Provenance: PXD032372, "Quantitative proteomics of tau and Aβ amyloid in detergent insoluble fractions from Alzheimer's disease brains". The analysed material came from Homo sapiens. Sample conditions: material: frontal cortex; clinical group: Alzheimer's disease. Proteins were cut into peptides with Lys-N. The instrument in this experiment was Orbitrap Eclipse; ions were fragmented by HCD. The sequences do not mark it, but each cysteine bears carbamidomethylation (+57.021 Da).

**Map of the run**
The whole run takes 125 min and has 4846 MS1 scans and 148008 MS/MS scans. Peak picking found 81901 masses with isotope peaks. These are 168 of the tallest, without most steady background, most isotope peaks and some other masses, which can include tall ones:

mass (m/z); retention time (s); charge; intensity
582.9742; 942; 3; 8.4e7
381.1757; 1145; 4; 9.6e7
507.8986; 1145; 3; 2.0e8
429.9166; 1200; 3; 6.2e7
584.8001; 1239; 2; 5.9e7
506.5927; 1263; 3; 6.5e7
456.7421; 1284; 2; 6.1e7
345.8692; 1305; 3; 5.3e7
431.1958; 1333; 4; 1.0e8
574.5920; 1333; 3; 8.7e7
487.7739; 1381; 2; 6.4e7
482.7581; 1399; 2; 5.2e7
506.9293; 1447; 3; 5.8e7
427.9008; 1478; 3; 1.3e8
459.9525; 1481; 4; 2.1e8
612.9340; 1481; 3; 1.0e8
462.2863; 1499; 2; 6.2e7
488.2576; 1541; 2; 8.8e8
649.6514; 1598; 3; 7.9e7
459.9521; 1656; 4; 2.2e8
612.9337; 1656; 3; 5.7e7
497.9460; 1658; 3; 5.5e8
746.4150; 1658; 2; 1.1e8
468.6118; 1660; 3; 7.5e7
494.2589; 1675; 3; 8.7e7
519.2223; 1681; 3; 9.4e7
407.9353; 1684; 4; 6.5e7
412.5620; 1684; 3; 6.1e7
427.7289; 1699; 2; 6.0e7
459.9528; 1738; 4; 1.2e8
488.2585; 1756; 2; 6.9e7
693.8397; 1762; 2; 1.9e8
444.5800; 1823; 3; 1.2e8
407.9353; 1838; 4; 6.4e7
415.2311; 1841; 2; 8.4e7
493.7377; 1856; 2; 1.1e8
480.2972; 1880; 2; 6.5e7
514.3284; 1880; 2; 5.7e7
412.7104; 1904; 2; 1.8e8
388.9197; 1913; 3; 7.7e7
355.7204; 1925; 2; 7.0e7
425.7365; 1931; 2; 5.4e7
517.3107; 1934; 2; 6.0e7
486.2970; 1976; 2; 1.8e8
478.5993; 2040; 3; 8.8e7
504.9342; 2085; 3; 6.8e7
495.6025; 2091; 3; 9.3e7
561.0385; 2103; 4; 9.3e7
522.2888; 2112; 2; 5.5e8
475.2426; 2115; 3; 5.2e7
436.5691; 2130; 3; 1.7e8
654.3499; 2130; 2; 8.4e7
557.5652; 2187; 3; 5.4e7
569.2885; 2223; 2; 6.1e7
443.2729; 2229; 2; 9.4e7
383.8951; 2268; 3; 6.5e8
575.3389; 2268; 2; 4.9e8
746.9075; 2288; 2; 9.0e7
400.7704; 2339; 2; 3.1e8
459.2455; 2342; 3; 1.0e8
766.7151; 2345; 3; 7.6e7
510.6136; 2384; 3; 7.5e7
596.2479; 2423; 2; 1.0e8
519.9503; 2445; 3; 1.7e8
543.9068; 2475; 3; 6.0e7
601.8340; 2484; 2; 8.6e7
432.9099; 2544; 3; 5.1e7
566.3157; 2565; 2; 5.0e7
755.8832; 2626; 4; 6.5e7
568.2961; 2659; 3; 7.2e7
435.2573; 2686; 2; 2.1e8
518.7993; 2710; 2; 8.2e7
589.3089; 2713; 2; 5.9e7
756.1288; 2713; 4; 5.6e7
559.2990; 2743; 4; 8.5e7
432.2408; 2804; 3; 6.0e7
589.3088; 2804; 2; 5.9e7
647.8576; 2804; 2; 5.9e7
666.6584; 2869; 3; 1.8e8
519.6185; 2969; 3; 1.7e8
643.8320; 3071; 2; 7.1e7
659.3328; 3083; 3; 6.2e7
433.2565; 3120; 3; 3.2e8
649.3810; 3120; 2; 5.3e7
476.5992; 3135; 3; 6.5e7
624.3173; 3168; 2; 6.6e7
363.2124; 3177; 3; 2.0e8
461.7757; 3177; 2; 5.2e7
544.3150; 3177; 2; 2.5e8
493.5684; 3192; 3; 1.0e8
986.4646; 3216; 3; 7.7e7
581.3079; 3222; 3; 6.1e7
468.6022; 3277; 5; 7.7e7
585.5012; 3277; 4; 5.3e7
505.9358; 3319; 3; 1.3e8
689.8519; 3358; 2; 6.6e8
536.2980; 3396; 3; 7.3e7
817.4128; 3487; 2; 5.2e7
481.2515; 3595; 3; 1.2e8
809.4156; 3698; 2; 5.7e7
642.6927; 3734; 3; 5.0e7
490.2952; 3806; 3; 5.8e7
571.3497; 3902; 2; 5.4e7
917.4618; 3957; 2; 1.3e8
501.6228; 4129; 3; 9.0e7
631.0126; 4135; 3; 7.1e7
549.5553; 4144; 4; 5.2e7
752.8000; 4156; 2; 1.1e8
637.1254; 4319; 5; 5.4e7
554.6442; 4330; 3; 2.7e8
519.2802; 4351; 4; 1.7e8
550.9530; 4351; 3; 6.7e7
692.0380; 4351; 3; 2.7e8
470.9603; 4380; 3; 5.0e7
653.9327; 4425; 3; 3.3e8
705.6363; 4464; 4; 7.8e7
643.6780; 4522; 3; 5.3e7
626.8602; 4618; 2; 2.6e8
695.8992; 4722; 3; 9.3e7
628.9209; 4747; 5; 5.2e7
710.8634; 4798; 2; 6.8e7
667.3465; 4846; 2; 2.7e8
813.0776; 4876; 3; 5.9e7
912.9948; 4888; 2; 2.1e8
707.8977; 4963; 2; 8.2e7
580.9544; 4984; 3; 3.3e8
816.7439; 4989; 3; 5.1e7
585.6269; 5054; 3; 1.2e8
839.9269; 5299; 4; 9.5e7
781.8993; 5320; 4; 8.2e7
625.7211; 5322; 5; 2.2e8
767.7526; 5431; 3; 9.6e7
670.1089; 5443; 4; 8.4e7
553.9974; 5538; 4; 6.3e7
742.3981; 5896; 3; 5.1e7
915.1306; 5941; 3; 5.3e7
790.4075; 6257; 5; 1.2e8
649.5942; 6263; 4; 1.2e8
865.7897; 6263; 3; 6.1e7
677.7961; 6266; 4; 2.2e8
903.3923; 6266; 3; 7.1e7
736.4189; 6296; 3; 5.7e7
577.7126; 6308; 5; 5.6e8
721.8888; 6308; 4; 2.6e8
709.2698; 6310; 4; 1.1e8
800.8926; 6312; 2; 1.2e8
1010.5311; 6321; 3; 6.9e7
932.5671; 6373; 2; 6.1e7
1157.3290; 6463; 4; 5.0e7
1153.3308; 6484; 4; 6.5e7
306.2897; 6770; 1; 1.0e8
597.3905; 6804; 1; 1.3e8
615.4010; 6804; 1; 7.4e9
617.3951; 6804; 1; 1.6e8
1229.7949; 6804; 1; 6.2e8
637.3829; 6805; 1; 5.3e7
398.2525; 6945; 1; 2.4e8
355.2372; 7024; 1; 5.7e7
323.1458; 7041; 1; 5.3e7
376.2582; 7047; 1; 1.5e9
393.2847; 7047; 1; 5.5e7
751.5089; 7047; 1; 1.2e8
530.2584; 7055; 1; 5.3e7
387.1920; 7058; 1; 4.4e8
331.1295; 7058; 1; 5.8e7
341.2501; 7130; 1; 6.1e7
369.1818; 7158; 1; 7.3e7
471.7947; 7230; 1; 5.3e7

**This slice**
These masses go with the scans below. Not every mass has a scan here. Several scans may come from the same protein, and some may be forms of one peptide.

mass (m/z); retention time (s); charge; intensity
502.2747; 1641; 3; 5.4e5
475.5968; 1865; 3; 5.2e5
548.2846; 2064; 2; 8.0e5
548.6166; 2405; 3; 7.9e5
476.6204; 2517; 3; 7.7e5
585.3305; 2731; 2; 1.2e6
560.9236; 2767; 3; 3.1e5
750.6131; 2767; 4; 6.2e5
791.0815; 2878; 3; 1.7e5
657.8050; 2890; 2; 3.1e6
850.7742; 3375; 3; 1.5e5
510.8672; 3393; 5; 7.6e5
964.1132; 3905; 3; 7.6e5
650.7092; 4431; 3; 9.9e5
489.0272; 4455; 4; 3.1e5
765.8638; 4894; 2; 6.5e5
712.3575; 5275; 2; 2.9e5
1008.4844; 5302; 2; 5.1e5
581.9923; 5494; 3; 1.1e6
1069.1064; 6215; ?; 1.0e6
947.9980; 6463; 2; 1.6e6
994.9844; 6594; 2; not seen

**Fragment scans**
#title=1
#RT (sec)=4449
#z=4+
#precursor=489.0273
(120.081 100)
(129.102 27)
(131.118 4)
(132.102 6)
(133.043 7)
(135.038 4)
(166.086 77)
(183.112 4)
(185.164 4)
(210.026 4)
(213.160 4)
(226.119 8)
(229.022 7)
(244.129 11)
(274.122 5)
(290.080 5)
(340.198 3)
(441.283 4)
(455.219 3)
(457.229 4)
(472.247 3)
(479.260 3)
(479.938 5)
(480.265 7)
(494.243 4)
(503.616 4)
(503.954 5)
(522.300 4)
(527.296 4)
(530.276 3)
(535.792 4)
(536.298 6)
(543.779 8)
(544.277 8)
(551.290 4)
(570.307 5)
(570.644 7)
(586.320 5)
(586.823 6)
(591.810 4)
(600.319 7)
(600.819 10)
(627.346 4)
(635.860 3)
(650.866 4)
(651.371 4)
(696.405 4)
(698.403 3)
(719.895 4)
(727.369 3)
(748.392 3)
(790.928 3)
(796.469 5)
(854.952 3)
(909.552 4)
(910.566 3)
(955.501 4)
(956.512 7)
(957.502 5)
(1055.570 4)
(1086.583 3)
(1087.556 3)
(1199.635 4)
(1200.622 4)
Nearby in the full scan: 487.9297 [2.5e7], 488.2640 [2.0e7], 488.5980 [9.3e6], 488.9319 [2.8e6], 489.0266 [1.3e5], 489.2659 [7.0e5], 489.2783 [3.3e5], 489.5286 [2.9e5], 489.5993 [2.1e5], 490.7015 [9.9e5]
Fragment ions:
y1 +I: 132.10
b2 2+ +KK: 129.10
b11 2+: 650.87
b12 3+ +H: 479.94
b13 3+ +A: 503.62
b14 3+ +A: 527.30
b15 2+ +E: 854.95
b15 3+: 570.31
F immonium: 120.08
b13 3+ iso1: 503.95
b15 3+ iso1: 570.64
b11 2+ iso1: 651.37
Peptide candidates:
#1 KKFGEEIARLQHAAELI [low, 50%]

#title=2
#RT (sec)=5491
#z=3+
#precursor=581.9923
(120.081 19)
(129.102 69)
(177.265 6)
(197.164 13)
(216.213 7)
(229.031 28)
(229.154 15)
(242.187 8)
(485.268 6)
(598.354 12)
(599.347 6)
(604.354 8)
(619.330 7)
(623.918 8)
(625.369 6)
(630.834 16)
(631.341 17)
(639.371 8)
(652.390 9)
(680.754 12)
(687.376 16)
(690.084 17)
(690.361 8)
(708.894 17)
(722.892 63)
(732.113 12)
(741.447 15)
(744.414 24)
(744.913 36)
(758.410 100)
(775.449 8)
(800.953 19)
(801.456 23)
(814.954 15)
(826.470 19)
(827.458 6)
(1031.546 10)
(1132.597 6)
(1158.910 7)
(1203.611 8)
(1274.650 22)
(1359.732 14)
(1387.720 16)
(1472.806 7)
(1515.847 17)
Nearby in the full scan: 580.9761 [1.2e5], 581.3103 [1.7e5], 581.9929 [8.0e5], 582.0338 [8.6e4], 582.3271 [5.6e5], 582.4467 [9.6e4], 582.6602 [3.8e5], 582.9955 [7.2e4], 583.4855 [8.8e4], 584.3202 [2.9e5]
Fragment ions:
y2 +LP: 229.15
y6: 599.35
b2 +KL: 242.19
b5 +GGE: 485.27
b6 +I: 598.35
b8 +LD: 826.47
b11 2+ +YRD: 630.83
b12 2+ +L: 687.38
b13 2+ +A: 722.89
b14 +A: 1515.85
b14 2+: 758.41
b15 2+ +L: 814.95
b11 2+ iso1: 631.34
Peptide candidates:
#1 KLGGEILDYRDLAALP [very high, 99%]

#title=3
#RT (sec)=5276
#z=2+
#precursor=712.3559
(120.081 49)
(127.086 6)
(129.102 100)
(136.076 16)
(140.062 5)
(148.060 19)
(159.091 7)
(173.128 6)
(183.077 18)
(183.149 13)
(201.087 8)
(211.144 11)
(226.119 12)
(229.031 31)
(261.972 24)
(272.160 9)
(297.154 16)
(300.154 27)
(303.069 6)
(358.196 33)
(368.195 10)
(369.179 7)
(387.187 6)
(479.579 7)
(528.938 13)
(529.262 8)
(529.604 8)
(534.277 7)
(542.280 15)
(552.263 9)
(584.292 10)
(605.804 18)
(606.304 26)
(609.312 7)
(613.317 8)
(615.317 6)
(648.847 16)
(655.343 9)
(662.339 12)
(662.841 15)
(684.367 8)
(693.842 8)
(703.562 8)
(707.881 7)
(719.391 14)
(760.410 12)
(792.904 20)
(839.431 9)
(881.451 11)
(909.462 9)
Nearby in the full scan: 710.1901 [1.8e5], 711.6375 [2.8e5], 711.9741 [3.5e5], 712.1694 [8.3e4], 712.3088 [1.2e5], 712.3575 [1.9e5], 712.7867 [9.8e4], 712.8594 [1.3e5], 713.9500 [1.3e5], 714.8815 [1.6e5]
Fragment ions:
y1 +E: 148.06
y3 +PL: 358.20
y5 +PS: 542.28
y6 +A: 613.32
y9 +PQA: 909.46
b2 +(ac)-SA: 201.09
b3 +V: 300.15
b4 +S: 387.19
b2-H2O: 183.08
b4-H2O: 369.18
a3: 272.16
PQA internal: 297.15
Peptide candidates:
#1 (ac)-SAVSQPQAAPSPLE [very high, 99%]

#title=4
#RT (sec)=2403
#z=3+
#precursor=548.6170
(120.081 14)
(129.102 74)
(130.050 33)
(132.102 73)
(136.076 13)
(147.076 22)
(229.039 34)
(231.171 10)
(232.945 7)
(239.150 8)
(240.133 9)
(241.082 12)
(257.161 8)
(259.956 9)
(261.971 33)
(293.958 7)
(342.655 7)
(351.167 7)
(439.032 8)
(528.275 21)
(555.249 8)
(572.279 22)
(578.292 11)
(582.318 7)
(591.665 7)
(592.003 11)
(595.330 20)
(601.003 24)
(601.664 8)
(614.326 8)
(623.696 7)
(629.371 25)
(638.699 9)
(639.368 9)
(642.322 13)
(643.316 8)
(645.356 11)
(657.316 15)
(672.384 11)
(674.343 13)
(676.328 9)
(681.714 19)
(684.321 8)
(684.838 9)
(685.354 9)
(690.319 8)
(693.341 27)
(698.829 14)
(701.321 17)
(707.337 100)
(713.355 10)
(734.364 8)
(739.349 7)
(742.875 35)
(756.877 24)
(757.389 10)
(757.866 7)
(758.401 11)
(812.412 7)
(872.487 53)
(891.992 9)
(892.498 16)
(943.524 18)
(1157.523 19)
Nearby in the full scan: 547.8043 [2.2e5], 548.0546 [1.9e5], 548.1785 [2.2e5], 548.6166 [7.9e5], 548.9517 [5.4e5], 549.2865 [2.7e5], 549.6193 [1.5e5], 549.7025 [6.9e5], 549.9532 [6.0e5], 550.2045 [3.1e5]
Fragment ions:
y1 +L: 132.10
y2 +V: 231.17
y5 +REE: 645.36
y7 +NL: 872.49
y8 +A: 943.52
b2 +KQ: 257.16
b5 +SNN: 572.28
b6 +E: 701.32
b6 2+: 351.17
b10 2+: 578.29
b12 2+ +EE: 707.34
b13 2+ +V: 756.88
y9-NH3 2+: 528.28
y11-NH3 2+: 642.32
b2-H2O: 239.15
b2-NH3: 240.13
b2-H2O 2+: 120.08
b5-NH3: 555.25
b6-NH3 2+: 342.66
b12-NH3 2+: 698.83
Peptide candidates:
#1 KQSNNEANLREEVL [very high, 99%]

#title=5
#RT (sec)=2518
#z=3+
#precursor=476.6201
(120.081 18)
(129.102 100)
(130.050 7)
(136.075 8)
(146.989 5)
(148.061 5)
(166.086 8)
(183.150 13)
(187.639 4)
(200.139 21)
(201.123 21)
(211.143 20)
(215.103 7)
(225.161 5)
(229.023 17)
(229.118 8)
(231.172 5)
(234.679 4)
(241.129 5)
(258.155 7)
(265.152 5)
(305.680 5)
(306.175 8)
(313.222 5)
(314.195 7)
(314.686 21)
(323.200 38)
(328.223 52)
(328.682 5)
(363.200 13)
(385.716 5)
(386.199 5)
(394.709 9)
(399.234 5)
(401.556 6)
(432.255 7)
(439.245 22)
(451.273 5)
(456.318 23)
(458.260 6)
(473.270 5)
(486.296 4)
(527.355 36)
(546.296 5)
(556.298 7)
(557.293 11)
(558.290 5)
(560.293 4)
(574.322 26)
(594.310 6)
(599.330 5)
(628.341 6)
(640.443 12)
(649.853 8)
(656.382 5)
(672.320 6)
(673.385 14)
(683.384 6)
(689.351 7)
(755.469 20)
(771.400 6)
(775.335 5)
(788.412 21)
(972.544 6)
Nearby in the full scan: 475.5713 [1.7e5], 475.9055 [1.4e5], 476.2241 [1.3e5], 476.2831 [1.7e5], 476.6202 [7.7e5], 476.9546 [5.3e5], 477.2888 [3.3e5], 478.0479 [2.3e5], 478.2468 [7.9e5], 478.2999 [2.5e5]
Fragment ions:
y2 +LV: 231.17
y3 +P: 328.22
y4 +K: 456.32
y5 +A: 527.36
y6 +L: 640.44
y7 +D: 755.47
b2 2+ +KK: 129.10
b5 +TSE: 574.32
b6 +V: 673.39
b7 +D: 788.41
b7 2+: 394.71
b9 +LA: 972.54
b5-H2O: 556.30
b5-NH3: 557.29
b6-NH3 2+: 328.68
b7-NH3: 771.40
b7-NH3 2+: 386.20
PL-CO internal: 183.15
AK internal: 200.14
EV-CO internal: 201.12
PL internal: 211.14
VD internal: 215.10
EV internal: 229.12
LAK internal: 313.22
Peptide candidates:
#1 KKTSEVDLAKPLV [very high, 99%]

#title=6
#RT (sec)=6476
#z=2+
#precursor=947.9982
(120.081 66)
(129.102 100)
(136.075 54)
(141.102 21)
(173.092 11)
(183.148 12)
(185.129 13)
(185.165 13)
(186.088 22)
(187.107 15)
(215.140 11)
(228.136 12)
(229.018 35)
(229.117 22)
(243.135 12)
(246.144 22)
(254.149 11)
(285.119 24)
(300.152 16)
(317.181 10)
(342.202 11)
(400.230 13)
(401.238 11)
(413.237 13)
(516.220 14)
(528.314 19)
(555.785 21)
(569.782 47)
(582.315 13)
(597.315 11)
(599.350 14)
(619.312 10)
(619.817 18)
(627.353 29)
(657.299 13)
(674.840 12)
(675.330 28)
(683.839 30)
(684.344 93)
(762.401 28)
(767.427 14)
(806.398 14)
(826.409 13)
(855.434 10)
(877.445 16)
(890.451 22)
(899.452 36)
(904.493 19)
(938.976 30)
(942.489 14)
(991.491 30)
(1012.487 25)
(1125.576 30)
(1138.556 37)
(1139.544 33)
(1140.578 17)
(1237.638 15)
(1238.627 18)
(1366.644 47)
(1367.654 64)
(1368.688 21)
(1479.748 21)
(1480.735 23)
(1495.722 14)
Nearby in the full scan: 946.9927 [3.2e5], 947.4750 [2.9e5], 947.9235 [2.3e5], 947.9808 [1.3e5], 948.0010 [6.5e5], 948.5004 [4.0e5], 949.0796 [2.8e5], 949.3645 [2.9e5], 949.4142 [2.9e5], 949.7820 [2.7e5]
Fragment ions:
y2 +NL: 246.14
y3 +A: 317.18
b5: 528.31
b6 +A: 599.35
b7 +Y: 762.40
b8 +D: 877.45
b9 +N: 991.49
b10 +F: 1138.56
b10 2+: 569.78
b11 +V: 1237.64
b11 2+: 619.31
b12 +E: 1366.64
b12 2+: 683.84
b13 +L: 1479.75
y2-H2O: 228.14
y2-NH3: 229.12
y3-NH3: 300.15
b6-NH3: 582.32
b12-H2O 2+: 674.84
b12-NH3 2+: 675.33
prec-H2O 2+: 938.98
VEL internal: 342.20
ELVA internal: 413.24
F immonium: 120.08
Y immonium: 136.08
b12 iso1: 1367.65
Peptide candidates:
#1 KNLATAYDNFVELVANL [very high, 99%]

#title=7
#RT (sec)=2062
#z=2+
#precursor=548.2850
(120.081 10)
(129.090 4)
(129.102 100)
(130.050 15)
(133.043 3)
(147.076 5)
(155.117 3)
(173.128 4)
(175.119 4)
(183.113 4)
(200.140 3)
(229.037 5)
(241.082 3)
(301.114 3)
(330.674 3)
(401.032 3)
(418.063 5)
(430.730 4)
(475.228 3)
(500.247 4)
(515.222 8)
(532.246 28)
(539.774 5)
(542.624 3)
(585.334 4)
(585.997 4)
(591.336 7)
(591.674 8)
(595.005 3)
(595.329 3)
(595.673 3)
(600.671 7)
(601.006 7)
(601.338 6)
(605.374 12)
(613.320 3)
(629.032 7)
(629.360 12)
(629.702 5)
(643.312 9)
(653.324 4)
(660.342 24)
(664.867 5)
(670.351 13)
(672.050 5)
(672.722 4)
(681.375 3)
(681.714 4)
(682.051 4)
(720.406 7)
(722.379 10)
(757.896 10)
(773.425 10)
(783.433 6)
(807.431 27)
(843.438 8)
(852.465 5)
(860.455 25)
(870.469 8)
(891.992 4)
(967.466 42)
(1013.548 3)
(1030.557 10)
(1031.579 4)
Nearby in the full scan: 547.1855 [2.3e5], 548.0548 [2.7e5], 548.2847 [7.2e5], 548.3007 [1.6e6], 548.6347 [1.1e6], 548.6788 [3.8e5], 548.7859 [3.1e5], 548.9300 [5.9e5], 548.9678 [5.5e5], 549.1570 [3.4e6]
Fragment ions:
y1 +R: 175.12
y5: 605.37
y6 +D: 720.41
y7 +S: 807.43
y8 +C: 967.47
y8-H2O 2+: 475.23
prec-NH3 2+: 539.77
F immonium: 120.08
C(cam) immonium: 133.04
Peptide candidates:
#1 KCSDIVFAR [very high, 99%]
Likely co-fragmented peptide: KADAGGLGISIKGGREN, charge 3, m/z 548.30; its peaks: b2 200.14, b6 500.25, y5 532.25, y6 660.34, b8 670.35, y7 773.43, b9 783.43, y8 860.46, b10 870.47, y10 1030.56

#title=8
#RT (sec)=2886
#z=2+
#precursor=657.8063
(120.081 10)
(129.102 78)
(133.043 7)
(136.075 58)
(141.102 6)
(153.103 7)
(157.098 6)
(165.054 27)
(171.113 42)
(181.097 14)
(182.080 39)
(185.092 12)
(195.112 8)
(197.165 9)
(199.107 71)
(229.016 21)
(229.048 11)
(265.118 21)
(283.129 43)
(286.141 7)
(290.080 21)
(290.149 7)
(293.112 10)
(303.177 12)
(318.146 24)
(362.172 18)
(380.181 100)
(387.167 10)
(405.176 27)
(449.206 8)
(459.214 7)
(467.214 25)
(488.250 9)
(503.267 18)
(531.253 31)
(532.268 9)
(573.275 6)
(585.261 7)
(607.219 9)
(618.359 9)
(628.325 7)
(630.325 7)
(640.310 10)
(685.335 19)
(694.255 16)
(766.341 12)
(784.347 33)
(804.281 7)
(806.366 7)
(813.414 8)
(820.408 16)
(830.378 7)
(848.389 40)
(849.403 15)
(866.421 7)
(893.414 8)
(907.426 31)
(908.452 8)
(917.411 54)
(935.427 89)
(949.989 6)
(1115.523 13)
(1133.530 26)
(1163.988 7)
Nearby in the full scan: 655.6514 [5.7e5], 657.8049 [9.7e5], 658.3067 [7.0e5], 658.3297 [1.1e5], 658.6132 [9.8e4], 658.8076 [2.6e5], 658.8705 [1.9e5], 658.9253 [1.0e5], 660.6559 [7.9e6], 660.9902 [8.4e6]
Fragment ions:
y1 +Y: 182.08
y2 +T: 283.13
y3 +P: 380.18
y4 +S: 467.21
y7 +PGY: 784.35
b4: 531.25
b6 +PG: 685.34
b7 +Y: 848.39
b8 +S: 935.43
b10 +PT: 1133.53
y2-H2O: 265.12
y3-H2O: 362.17
y4-H2O: 449.21
y7-H2O: 766.34
b7-H2O: 830.38
b8-H2O: 917.41
b8-H2O 2+: 459.21
b10-H2O: 1115.52
a4: 503.27
a8: 907.43
SP-CO internal: 157.10
PT-CO internal: 171.11
PT-H2O internal: 181.10
SP internal: 185.09
PT internal: 199.11
SPT internal: 286.14
CE internal: 290.08
PGY internal: 318.15
PGYS internal: 405.18
C(cam) immonium: 133.04
Y immonium: 136.08
Peptide candidates:
#1 KICEPGYSPTY [very high, 99%]

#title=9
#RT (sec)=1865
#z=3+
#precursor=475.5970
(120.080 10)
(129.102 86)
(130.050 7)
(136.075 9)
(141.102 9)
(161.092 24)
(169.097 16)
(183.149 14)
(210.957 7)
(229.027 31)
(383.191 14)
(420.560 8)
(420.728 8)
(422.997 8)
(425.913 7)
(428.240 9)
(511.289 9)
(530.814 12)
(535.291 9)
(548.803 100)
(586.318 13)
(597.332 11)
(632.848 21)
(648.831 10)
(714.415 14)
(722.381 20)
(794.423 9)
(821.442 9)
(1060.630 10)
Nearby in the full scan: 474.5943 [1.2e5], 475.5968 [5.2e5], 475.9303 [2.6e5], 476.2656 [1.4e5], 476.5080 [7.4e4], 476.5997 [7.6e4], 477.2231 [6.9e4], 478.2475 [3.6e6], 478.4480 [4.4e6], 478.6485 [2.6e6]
Fragment ions:
y2 +AA: 161.09
b6: 586.32
b7 +K: 714.42
b11 2+: 548.80
b12 2+ +P: 597.33
b13 2+ +A: 632.85
b4-NH3: 383.19
PA-CO internal: 141.10
PA internal: 169.10
Peptide candidates:
#1 KSSPSVKPAVDPAAA [high, 90%]

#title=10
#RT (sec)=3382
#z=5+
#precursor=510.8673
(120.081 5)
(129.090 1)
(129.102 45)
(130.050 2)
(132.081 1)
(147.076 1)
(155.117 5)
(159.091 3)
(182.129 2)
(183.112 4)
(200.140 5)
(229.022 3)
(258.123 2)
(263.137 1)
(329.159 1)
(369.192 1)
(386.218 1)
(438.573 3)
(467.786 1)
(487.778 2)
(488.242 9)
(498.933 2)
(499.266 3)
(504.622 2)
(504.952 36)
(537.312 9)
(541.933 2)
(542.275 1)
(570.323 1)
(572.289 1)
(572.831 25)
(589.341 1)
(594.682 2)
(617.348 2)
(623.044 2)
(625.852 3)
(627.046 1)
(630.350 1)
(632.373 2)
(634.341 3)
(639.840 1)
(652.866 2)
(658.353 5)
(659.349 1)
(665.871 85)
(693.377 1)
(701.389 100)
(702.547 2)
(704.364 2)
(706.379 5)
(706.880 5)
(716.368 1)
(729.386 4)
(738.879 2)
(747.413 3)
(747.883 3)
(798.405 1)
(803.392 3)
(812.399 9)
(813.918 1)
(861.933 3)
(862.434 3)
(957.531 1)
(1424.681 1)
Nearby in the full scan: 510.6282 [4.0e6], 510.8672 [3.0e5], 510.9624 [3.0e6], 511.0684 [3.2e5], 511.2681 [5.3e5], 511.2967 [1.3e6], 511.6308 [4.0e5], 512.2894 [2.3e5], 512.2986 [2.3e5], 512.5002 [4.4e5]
Fragment ions:
y4: 488.24
y6 +GI: 658.35
y7 +A: 729.39
y13 2+: 693.38
b11 2+: 639.84
b12 2+ +E: 704.36
b13 2+ +S: 747.88
b14 2+ +E: 812.40
b14 3+: 541.93
b15 2+ +V: 861.93
b13-H2O 2+: 738.88
b14-H2O 2+: 803.39
b15 2+ iso1: 862.43
Peptide candidates:
#1 KILRGQDHCGIESEVVAGIPRTD [high, 90%]

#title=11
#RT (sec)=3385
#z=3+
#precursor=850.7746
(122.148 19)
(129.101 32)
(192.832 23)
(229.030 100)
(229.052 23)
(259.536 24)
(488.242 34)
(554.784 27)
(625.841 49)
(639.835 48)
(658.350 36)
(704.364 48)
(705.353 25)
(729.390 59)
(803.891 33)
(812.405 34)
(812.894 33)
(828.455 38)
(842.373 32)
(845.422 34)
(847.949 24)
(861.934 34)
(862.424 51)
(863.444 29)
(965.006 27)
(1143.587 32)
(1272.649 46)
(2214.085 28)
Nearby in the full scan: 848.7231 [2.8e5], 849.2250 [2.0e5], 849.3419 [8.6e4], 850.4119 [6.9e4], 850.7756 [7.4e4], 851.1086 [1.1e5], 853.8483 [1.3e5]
Same neutral mass as scan 10, in a different charge state and at about the same time. Shared peaks include that scan's b11 2+, b12 2+, b14 2+, b15 2+, y4, y6 and y7.
Fragment ions:
y4: 488.24
y6 +GI: 658.35
y7 +A: 729.39
y8 +V: 828.46
y11 +SEV: 1143.59
y12 +E: 1272.65
b9 2+: 554.78
b11 2+ +GI: 639.84
b12 2+ +E: 704.36
b14 2+ +SE: 812.41
b15 2+ +V: 861.93
b14-NH3 2+: 803.89
Peptide candidates:
#1 KILRGQDHCGIESEVVAGIPRTD [high, 90%]

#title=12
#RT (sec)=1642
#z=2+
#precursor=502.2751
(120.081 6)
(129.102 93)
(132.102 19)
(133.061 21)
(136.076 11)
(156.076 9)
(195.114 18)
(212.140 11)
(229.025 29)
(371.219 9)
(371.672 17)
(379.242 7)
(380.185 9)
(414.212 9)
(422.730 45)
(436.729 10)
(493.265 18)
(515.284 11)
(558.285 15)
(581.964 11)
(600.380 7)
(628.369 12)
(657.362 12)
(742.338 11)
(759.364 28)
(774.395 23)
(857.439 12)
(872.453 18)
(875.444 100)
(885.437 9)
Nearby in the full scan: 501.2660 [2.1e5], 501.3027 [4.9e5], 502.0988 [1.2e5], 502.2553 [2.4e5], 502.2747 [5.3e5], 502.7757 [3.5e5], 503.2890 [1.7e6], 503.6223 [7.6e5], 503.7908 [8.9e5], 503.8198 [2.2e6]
Fragment ions:
y1 +L: 132.10
y6: 774.40
y7 +T: 875.44
b4: 515.28
b6 +DE: 759.36
b6 2+: 380.19
b7 +L: 872.45
b7 2+: 436.73
y7-H2O: 857.44
b2-H2O: 212.14
b6-NH3: 742.34
b6-NH3 2+: 371.67
prec-H2O 2+: 493.27
Peptide candidates:
#1 KTERDELL [high, 85%]
#2 KTEREDLI [very low, 10%]
Different peptides fit this precursor.

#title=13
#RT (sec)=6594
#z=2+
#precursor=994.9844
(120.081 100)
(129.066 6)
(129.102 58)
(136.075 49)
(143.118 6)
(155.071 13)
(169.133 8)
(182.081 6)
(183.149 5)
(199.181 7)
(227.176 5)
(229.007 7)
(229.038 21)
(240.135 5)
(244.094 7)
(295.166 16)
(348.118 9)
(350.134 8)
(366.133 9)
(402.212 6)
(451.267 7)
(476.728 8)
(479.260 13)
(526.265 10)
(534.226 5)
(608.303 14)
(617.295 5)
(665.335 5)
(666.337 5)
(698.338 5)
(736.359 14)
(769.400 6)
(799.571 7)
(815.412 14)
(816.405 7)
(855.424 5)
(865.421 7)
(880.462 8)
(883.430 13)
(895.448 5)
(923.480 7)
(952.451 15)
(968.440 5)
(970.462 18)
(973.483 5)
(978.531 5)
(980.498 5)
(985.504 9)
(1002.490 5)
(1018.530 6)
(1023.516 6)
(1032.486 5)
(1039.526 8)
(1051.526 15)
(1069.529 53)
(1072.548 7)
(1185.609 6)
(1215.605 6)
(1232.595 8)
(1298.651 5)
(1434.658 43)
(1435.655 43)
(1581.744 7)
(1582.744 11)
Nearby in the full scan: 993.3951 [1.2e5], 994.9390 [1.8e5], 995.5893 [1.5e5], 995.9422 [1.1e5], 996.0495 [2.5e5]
Fragment ions:
y1 +Y: 182.08
y2 +L: 295.17
b5: 479.26
b6 +E: 608.30
b8 +GA: 736.36
b9 +F: 883.43
b10 +S: 970.46
b11 +V: 1069.53
b12 +Y: 1232.60
b14 +SD: 1434.66
b9-H2O: 865.42
b10-H2O: 952.45
b10-H2O 2+: 476.73
b11-H2O: 1051.53
b11-H2O 2+: 526.27
b17-H2O 2+: 895.45
a5: 451.27
GA internal: 129.07
LL-CO internal: 199.18
LL internal: 227.18
SDF internal: 350.13
F immonium: 120.08
Y immonium: 136.08
b14 iso1: 1435.66
Peptide candidates:
#1 KN(-nh3)GPVEGAFSVYSDFLLY [moderate, 70%]

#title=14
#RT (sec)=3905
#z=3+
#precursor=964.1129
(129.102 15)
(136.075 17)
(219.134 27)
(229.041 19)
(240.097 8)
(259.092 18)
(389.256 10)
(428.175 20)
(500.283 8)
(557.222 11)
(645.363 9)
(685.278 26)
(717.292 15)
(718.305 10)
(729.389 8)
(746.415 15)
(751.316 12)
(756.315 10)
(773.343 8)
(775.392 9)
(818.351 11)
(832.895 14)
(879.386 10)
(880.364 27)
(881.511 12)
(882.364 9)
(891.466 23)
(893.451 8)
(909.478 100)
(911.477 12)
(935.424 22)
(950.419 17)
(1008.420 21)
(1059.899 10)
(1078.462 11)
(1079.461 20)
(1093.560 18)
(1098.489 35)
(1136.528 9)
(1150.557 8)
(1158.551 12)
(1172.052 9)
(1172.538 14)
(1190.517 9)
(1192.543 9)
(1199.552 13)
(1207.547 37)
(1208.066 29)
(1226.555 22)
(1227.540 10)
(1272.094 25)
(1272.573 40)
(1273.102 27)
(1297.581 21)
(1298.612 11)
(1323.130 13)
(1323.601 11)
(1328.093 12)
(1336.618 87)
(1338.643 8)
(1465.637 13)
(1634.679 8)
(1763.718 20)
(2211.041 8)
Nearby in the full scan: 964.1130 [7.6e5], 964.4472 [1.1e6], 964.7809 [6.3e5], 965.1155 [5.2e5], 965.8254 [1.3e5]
Fragment ions:
y2 +LS: 219.13
y7: 775.39
y8 +C: 935.42
y9 +Y: 1098.49
y10 +Q: 1226.56
y11 +A: 1297.58
b3 +KFI: 389.26
b5 +QQ: 645.36
b6 +T: 746.42
b7 +Y: 909.48
b9 +PS: 1093.56
b15 2+: 832.90
b19 2+: 1136.53
b20 2+ +A: 1172.05
b21 2+ +A: 1207.55
b22 2+ +E: 1272.09
b23 2+ +E: 1336.62
b4-NH3: 500.28
b6-NH3: 729.39
b7-H2O: 891.47
b23-NH3 2+: 1328.09
EE internal: 259.09
PSGGE internal: 428.18
PSGGEE internal: 557.22
Y immonium: 136.08
Peptide candidates:
#1 KFIQQTYPSGGEEQAQYCRAAEELS [very high, 99%]

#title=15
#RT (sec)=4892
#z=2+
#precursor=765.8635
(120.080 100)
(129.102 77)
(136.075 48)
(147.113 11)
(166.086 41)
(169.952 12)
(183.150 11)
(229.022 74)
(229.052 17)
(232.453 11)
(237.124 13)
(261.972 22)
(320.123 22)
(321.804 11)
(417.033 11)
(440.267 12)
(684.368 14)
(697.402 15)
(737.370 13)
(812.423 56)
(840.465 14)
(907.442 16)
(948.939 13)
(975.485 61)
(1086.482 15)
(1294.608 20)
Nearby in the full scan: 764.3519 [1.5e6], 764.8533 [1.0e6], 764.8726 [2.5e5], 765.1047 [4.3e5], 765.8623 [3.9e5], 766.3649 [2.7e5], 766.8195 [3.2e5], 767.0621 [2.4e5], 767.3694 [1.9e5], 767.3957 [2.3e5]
Fragment ions:
y1 +F: 166.09
y2 +A: 237.12
b7: 697.40
b8 +D: 812.42
b9 +Y: 975.49
b12 +FGD: 1294.61
FGD internal: 320.12
F immonium: 120.08
Y immonium: 136.08
Peptide candidates:
#1 KLANQAADYFGDAF [high, 90%]

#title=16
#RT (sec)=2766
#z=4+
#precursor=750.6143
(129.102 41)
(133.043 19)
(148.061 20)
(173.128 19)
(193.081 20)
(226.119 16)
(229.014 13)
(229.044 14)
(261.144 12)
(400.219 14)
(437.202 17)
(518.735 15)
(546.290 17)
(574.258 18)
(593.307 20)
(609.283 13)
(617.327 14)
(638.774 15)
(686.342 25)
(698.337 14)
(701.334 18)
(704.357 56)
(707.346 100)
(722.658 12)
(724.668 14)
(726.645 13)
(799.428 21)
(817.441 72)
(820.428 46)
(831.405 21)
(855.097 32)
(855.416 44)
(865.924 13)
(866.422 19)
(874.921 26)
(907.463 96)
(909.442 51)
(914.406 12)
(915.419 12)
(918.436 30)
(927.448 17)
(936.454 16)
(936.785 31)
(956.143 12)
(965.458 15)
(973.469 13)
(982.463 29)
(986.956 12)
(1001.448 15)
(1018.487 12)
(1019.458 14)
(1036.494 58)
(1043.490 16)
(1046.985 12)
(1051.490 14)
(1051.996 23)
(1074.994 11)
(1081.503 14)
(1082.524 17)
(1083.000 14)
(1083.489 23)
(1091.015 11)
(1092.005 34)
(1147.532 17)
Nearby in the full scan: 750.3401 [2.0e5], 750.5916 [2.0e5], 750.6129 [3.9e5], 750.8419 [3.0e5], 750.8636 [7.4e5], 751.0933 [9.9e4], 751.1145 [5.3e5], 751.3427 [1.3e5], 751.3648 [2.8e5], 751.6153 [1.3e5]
Fragment ions:
y2 +SS: 193.08
y4 +PF: 437.20
y5 +R: 593.31
y6 +N: 707.35
y7 +L: 820.43
y8 +S: 907.46
y9 +E: 1036.49
y19 2+: 1043.49
y20 2+ +P: 1092.01
b6: 546.29
b7 +A: 617.33
b8 +S: 704.36
b9 +L: 817.44
b17 2+: 831.41
b18 2+ +S: 874.92
b19 2+ +S: 918.44
b20 2+ +Q: 982.46
b21 2+ +E: 1046.99
b21 3+: 698.34
b25 3+: 855.10
b27 3+ +PF: 936.45
b28 3+ +S: 965.46
y9-H2O: 1018.49
y10-NH3: 1147.53
y20-H2O 2+: 1083.00
y20-NH3 2+: 1083.49
b8-H2O: 686.34
b9-H2O: 799.43
b9-H2O 2+: 400.22
b18-H2O 2+: 865.92
b18-NH3 2+: 866.42
b19-H2O 2+: 909.44
b20-H2O 2+: 973.47
b22-H2O 2+: 1081.50
PQ internal: 226.12
b27 3+ iso1: 936.79
Peptide candidates:
#1 KSSGSVASLPQSDRSSSSSQESLNRPFSS [very high, 99%]

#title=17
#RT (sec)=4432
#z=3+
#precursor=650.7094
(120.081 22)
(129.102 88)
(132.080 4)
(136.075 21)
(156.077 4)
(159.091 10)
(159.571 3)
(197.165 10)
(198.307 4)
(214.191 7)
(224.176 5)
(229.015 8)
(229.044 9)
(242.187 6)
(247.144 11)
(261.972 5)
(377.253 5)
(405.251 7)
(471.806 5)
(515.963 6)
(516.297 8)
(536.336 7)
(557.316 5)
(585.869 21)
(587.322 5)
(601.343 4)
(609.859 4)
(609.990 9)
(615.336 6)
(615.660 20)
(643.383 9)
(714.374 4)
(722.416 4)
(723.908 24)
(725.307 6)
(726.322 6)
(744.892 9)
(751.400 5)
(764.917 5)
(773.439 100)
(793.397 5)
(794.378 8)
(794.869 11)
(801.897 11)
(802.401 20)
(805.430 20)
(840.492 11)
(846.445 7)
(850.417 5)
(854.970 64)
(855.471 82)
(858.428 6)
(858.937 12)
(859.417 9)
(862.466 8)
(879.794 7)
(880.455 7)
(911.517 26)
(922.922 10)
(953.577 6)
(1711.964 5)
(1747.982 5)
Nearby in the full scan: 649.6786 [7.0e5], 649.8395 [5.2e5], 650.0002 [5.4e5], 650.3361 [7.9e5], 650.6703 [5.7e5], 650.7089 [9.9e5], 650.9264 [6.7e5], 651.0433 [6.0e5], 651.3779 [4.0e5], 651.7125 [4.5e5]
Fragment ions:
y10 2+: 585.87
y11 2+ +D: 643.38
y13 2+ +PY: 773.44
y13 3+: 515.96
y14 2+ +Y: 854.97
y15 2+ +I: 911.52
b2 +KI: 242.19
b3 +Y: 405.25
y8-NH3: 953.58
y13-NH3 2+: 764.92
b2-H2O: 224.18
a2: 214.19
a3: 377.25
Y immonium: 136.08
y13 3+ iso1: 516.30
y14 2+ iso1: 855.47
Peptide candidates:
#1 KIYPYDSLIVTNRIRV [high, 90%]

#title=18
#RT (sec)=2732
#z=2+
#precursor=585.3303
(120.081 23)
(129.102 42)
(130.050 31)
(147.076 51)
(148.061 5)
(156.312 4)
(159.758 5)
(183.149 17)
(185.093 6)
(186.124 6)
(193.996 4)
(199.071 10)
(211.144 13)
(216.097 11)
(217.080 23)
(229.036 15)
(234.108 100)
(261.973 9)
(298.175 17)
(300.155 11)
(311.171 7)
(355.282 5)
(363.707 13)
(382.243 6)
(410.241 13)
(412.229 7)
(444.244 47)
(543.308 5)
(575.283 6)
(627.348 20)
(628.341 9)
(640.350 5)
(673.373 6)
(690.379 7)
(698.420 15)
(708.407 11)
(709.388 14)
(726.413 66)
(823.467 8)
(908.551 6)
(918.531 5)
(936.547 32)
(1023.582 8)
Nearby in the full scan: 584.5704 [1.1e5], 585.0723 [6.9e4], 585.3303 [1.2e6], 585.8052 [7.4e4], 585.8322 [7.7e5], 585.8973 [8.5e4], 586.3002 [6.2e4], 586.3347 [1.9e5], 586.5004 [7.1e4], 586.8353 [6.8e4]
Fragment ions:
y1 +Q: 147.08
y2 +S: 234.11
y4 +PI: 444.24
y5 +V: 543.31
b6: 627.35
b7 +V: 726.41
b7 2+: 363.71
b8 +P: 823.47
b8 2+: 412.23
b9 +I: 936.55
b10 +S: 1023.58
y1-NH3: 130.05
y2-H2O: 216.10
y2-NH3: 217.08
b3-NH3: 300.16
b7-H2O: 708.41
b7-NH3: 709.39
b9-H2O: 918.53
a7: 698.42
a9: 908.55
PI-CO internal: 183.15
PI internal: 211.14
TPV internal: 298.18
PVN internal: 311.17
PVNV internal: 410.24
Peptide candidates:
#1 KSTPVNVPISQ [very high, 99%]

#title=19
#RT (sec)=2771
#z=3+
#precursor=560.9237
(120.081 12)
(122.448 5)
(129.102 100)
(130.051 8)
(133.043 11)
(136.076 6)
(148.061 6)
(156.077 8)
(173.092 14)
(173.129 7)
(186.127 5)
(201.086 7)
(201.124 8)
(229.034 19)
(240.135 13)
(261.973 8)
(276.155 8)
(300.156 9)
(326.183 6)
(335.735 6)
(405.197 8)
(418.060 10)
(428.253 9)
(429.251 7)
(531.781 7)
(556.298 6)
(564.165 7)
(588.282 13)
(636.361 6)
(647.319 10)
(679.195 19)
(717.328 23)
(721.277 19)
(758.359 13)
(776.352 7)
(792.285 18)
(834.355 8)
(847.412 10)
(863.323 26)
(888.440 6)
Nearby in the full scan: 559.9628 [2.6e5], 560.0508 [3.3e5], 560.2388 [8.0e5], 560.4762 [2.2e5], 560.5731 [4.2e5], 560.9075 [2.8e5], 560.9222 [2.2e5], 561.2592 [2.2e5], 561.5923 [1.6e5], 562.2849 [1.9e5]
Fragment ions:
y1 +E: 148.06
y2 +K: 276.16
y3 +E: 405.20
y5 +EL: 647.32
y6 +E: 776.35
y7 +A: 847.41
b6: 721.28
b7 +L: 834.36
y1-H2O: 130.05
y6-H2O: 758.36
C(cam) immonium: 133.04
Peptide candidates:
#1 KNCTCGLAEELEKE [very high, 99%]

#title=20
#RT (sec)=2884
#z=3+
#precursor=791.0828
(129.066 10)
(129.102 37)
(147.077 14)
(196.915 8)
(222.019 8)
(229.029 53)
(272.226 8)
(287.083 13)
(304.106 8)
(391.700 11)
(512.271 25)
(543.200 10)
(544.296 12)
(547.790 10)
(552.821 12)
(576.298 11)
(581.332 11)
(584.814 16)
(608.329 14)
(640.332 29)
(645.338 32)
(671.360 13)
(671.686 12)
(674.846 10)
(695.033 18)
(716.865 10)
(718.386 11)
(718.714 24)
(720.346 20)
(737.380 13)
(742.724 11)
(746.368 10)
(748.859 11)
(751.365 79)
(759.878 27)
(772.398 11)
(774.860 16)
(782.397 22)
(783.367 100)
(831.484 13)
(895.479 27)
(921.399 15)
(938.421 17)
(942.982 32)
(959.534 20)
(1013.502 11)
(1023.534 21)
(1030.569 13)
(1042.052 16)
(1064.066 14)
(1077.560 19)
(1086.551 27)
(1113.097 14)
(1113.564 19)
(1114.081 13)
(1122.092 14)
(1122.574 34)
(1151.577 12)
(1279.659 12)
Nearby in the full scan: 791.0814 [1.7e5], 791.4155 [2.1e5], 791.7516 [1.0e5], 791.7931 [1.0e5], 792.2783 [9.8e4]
Fragment ions:
y2 +GA: 147.08
y19 2+: 942.98
y22 2+ +SSL: 1086.55
y23 2+ +A: 1122.09
b20 2+: 1042.05
b21 2+ +A: 1077.56
b22 2+ +A: 1113.10
y2-H2O: 129.07
y23-NH3 2+: 1113.56
Peptide candidates:
#1 KASSLPGSLQRSRSDIDVNAAAGA [high, 90%]

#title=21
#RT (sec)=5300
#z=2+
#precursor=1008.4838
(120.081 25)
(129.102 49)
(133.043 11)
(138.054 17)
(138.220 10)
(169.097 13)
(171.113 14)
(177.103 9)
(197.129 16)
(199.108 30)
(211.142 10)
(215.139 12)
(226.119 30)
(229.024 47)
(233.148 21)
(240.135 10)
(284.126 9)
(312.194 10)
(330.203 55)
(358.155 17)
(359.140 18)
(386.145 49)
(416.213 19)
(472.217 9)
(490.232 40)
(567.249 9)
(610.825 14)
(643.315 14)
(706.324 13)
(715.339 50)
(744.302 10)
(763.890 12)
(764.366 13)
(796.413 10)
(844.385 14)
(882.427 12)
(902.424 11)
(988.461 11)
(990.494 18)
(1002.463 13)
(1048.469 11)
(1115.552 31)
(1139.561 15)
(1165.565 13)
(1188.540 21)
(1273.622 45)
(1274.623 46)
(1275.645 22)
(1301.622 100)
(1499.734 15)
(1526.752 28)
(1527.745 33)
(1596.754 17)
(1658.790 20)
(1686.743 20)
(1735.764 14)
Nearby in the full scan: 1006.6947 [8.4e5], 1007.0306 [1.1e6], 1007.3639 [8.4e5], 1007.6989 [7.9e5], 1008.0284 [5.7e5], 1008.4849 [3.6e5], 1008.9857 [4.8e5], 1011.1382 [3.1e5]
Fragment ions:
y2 +TI: 233.15
y3 +P: 330.20
y4 +C: 490.23
y6 +PQ: 715.34
b2 +LP: 211.14
b10: 1115.55
b11 +W: 1301.62
b13 +PQ: 1526.75
b14 +C: 1686.74
y2-H2O: 215.14
y3-H2O: 312.19
y4-H2O: 472.22
a11: 1273.62
PQC internal: 386.15
F immonium: 120.08
C(cam) immonium: 133.04
a11 iso1: 1274.62
b13 iso1: 1527.75
Peptide candidates:
#1 LPASFDAREQWPQCPTI [high, 90%]

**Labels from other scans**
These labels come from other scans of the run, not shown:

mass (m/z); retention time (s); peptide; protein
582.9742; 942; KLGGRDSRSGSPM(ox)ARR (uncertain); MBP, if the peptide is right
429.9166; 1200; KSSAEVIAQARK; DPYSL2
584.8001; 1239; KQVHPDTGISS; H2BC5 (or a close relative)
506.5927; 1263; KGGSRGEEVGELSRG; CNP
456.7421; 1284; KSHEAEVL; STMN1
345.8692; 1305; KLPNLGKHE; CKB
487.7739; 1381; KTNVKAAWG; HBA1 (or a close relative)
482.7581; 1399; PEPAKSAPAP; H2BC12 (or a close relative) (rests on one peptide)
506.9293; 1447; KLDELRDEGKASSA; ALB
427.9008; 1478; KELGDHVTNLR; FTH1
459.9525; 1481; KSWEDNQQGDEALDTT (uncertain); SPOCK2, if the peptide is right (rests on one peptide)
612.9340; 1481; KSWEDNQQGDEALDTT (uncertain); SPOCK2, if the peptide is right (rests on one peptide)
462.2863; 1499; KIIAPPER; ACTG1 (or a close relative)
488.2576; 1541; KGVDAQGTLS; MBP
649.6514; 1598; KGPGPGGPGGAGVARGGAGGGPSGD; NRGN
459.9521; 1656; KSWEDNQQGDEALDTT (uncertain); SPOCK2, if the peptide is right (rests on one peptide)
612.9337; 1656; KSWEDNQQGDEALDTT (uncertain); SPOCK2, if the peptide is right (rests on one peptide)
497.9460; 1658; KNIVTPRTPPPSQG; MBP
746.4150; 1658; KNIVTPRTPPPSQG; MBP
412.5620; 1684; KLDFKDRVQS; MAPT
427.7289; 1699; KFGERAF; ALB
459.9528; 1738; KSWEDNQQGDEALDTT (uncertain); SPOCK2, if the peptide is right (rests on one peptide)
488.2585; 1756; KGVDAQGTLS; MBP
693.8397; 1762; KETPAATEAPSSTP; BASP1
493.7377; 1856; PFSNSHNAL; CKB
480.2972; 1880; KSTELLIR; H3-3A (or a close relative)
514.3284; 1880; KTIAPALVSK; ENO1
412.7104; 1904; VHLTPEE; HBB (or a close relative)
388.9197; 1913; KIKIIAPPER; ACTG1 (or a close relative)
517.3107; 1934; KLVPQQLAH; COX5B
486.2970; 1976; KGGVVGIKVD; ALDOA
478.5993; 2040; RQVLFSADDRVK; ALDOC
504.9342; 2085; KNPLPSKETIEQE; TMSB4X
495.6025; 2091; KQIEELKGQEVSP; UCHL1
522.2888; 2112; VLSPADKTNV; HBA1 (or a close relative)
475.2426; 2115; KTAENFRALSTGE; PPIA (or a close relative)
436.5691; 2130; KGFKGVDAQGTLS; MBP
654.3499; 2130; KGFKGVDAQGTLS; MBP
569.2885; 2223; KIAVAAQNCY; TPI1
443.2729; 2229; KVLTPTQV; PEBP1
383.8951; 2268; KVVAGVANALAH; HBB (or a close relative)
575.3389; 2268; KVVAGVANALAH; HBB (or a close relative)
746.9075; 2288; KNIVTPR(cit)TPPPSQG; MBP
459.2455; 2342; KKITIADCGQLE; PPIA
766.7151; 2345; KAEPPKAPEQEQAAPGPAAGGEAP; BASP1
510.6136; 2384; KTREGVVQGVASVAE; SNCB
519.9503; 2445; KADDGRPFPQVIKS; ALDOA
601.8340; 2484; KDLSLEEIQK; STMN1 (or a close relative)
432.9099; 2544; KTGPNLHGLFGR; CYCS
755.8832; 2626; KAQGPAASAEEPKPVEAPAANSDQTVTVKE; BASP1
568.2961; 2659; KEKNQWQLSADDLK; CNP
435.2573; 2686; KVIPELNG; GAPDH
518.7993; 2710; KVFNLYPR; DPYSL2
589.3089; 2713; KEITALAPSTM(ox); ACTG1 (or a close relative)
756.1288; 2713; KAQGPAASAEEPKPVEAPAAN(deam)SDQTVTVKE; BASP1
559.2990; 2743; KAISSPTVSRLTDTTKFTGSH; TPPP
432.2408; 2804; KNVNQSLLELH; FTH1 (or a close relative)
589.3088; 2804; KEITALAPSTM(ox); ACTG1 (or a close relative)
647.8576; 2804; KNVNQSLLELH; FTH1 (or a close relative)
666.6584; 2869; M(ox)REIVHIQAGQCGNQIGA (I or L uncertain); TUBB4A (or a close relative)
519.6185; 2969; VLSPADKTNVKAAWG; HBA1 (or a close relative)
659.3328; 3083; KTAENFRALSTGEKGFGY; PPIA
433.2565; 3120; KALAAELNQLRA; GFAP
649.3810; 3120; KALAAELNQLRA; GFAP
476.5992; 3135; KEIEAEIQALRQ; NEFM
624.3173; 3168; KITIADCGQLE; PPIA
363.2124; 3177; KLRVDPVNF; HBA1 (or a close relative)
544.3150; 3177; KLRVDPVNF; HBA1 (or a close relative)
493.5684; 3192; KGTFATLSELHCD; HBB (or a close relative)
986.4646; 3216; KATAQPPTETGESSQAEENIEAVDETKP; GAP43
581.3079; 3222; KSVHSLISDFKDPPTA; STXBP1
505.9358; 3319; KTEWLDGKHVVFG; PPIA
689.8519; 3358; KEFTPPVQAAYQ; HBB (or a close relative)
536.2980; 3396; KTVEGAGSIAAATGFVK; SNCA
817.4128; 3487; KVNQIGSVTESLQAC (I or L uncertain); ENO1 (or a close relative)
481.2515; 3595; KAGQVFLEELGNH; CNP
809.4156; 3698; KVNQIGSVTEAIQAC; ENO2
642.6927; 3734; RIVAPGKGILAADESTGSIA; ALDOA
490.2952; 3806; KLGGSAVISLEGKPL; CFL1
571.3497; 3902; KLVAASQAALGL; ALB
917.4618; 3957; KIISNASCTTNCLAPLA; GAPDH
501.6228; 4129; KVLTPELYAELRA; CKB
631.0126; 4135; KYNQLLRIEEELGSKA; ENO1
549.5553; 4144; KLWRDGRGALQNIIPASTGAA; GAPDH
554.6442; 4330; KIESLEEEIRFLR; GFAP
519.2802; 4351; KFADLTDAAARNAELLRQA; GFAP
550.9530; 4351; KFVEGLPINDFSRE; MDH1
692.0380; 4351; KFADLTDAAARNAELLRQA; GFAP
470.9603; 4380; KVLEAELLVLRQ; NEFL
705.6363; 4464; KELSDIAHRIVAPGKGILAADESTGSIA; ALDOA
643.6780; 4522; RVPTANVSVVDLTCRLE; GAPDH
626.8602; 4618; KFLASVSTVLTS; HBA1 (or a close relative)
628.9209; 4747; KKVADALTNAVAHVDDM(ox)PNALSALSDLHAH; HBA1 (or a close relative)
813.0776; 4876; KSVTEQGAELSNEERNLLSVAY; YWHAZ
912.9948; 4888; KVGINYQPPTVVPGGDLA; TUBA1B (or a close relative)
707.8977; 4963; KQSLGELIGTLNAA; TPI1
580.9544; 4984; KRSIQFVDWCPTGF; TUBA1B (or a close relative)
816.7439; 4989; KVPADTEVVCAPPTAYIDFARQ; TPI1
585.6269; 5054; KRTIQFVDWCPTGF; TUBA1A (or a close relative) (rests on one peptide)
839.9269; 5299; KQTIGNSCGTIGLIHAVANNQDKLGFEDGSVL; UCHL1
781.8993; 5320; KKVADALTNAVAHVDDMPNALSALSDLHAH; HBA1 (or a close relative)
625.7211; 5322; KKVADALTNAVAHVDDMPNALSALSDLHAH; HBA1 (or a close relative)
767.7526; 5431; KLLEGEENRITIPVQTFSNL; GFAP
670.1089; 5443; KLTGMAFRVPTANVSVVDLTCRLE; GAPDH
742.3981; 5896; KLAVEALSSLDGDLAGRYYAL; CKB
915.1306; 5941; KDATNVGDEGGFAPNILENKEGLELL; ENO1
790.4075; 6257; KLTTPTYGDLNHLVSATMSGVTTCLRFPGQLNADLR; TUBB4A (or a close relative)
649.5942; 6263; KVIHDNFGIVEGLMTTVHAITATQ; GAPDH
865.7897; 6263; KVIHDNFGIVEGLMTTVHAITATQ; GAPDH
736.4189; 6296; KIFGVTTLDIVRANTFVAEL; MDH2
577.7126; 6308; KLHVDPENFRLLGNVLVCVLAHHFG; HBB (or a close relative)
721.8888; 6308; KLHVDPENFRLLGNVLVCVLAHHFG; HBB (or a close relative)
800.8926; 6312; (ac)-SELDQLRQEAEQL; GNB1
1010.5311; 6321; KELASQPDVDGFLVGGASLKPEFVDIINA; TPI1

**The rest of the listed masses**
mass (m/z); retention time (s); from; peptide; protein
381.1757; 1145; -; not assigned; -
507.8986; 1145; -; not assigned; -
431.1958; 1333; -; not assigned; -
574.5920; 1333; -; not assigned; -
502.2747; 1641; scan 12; KTERDELL; PDCD6IP
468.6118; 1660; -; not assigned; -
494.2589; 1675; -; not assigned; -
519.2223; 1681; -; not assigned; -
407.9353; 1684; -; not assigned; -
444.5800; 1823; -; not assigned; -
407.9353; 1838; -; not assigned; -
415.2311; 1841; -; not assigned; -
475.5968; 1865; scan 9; KSSPSVKPAVDPAAA; CIAPIN1
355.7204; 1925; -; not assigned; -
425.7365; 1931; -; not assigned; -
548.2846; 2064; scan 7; KCSDIVFAR; PDCD6IP
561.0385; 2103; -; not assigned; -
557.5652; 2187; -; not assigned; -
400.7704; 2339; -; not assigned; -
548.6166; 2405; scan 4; KQSNNEANLREEVL; PDCD6IP
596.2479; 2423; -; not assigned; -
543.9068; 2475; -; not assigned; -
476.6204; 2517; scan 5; KKTSEVDLAKPLV; PDCD6IP
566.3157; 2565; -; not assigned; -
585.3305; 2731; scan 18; KSTPVNVPISQ; PDCD6IP
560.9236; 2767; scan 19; KNCTCGLAEELEKE; CIAPIN1
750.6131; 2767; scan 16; KSSGSVASLPQSDRSSSSSQESLNRPFSS; CLASP2
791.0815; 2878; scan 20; KASSLPGSLQRSRSDIDVNAAAGA; CLASP2
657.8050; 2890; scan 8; KICEPGYSPTY; CTSB
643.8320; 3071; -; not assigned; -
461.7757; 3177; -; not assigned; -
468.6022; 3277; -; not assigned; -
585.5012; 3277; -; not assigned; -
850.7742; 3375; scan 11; KILRGQDHCGIESEVVAGIPRTD; CTSB
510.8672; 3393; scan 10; KILRGQDHCGIESEVVAGIPRTD; CTSB
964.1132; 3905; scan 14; KFIQQTYPSGGEEQAQYCRAAEELS; PDCD6IP
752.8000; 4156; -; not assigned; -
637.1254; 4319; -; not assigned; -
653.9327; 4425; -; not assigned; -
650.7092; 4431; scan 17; KIYPYDSLIVTNRIRV; ABLIM2
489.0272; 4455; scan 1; KKFGEEIARLQHAAELI (uncertain); PDCD6IP, if the peptide is right
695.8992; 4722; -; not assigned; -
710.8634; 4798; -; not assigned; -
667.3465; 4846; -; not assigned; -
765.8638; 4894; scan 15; KLANQAADYFGDAF; PDCD6IP
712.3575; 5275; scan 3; (ac)-SAVSQPQAAPSPLE; ABLIM2
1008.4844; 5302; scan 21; LPASFDAREQWPQCPTI; CTSB
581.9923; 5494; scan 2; KLGGEILDYRDLAALP; ABLIM2
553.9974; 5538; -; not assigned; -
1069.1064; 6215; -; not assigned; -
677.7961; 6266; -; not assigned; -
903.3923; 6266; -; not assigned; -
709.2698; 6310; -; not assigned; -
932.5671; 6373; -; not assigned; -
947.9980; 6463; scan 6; KNLATAYDNFVELVANL; PDCD6IP
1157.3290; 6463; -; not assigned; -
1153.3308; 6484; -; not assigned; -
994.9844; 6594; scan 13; KN(-nh3)GPVEGAFSVYSDFLLY (uncertain); CTSB, if the peptide is right
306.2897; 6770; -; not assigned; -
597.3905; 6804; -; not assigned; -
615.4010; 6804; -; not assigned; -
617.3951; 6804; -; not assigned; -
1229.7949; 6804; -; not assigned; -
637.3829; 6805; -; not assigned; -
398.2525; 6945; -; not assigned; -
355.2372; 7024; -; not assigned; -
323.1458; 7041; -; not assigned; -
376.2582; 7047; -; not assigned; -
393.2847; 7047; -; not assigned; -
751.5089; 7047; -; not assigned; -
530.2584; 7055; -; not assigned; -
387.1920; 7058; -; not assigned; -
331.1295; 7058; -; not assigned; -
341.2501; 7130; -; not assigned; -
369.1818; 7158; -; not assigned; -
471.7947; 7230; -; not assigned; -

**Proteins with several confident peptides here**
- Scans 2, 3 and 17: 3 peptides of Actin-binding LIM protein 2 (ABLIM2, Q6H8Q1). These scans cover residues 2-15, 302-317 and 547-562 of its 611 residues.
- Scans 4, 5, 6, 7, 12, 14, 15 and 18: 8 peptides of Programmed cell death 6-interacting protein (PDCD6IP, Q8WUM4). These scans cover residues 10-47, 215-228, 339-349, 640-670 and 690-706 of its 868 residues. Scan 1 may belong here too.
- Scans 8, 10, 11 and 21: 3 peptides of Cathepsin B (CTSB, P07858). These scans cover residues 80-96, 209-219 and 311-333 of its 339 residues. Scan 13 may belong here too.
- Scans 9 and 19: 2 peptides of Anamorsin (CIAPIN1, Q6FI81). These scans cover residues 181-195 and 247-260 of its 312 residues.
- Scans 16 and 20: 2 peptides of CLIP-associating protein 2 (CLASP2, O75122). These scans cover residues 309-337 and 357-380 of its 1294 residues.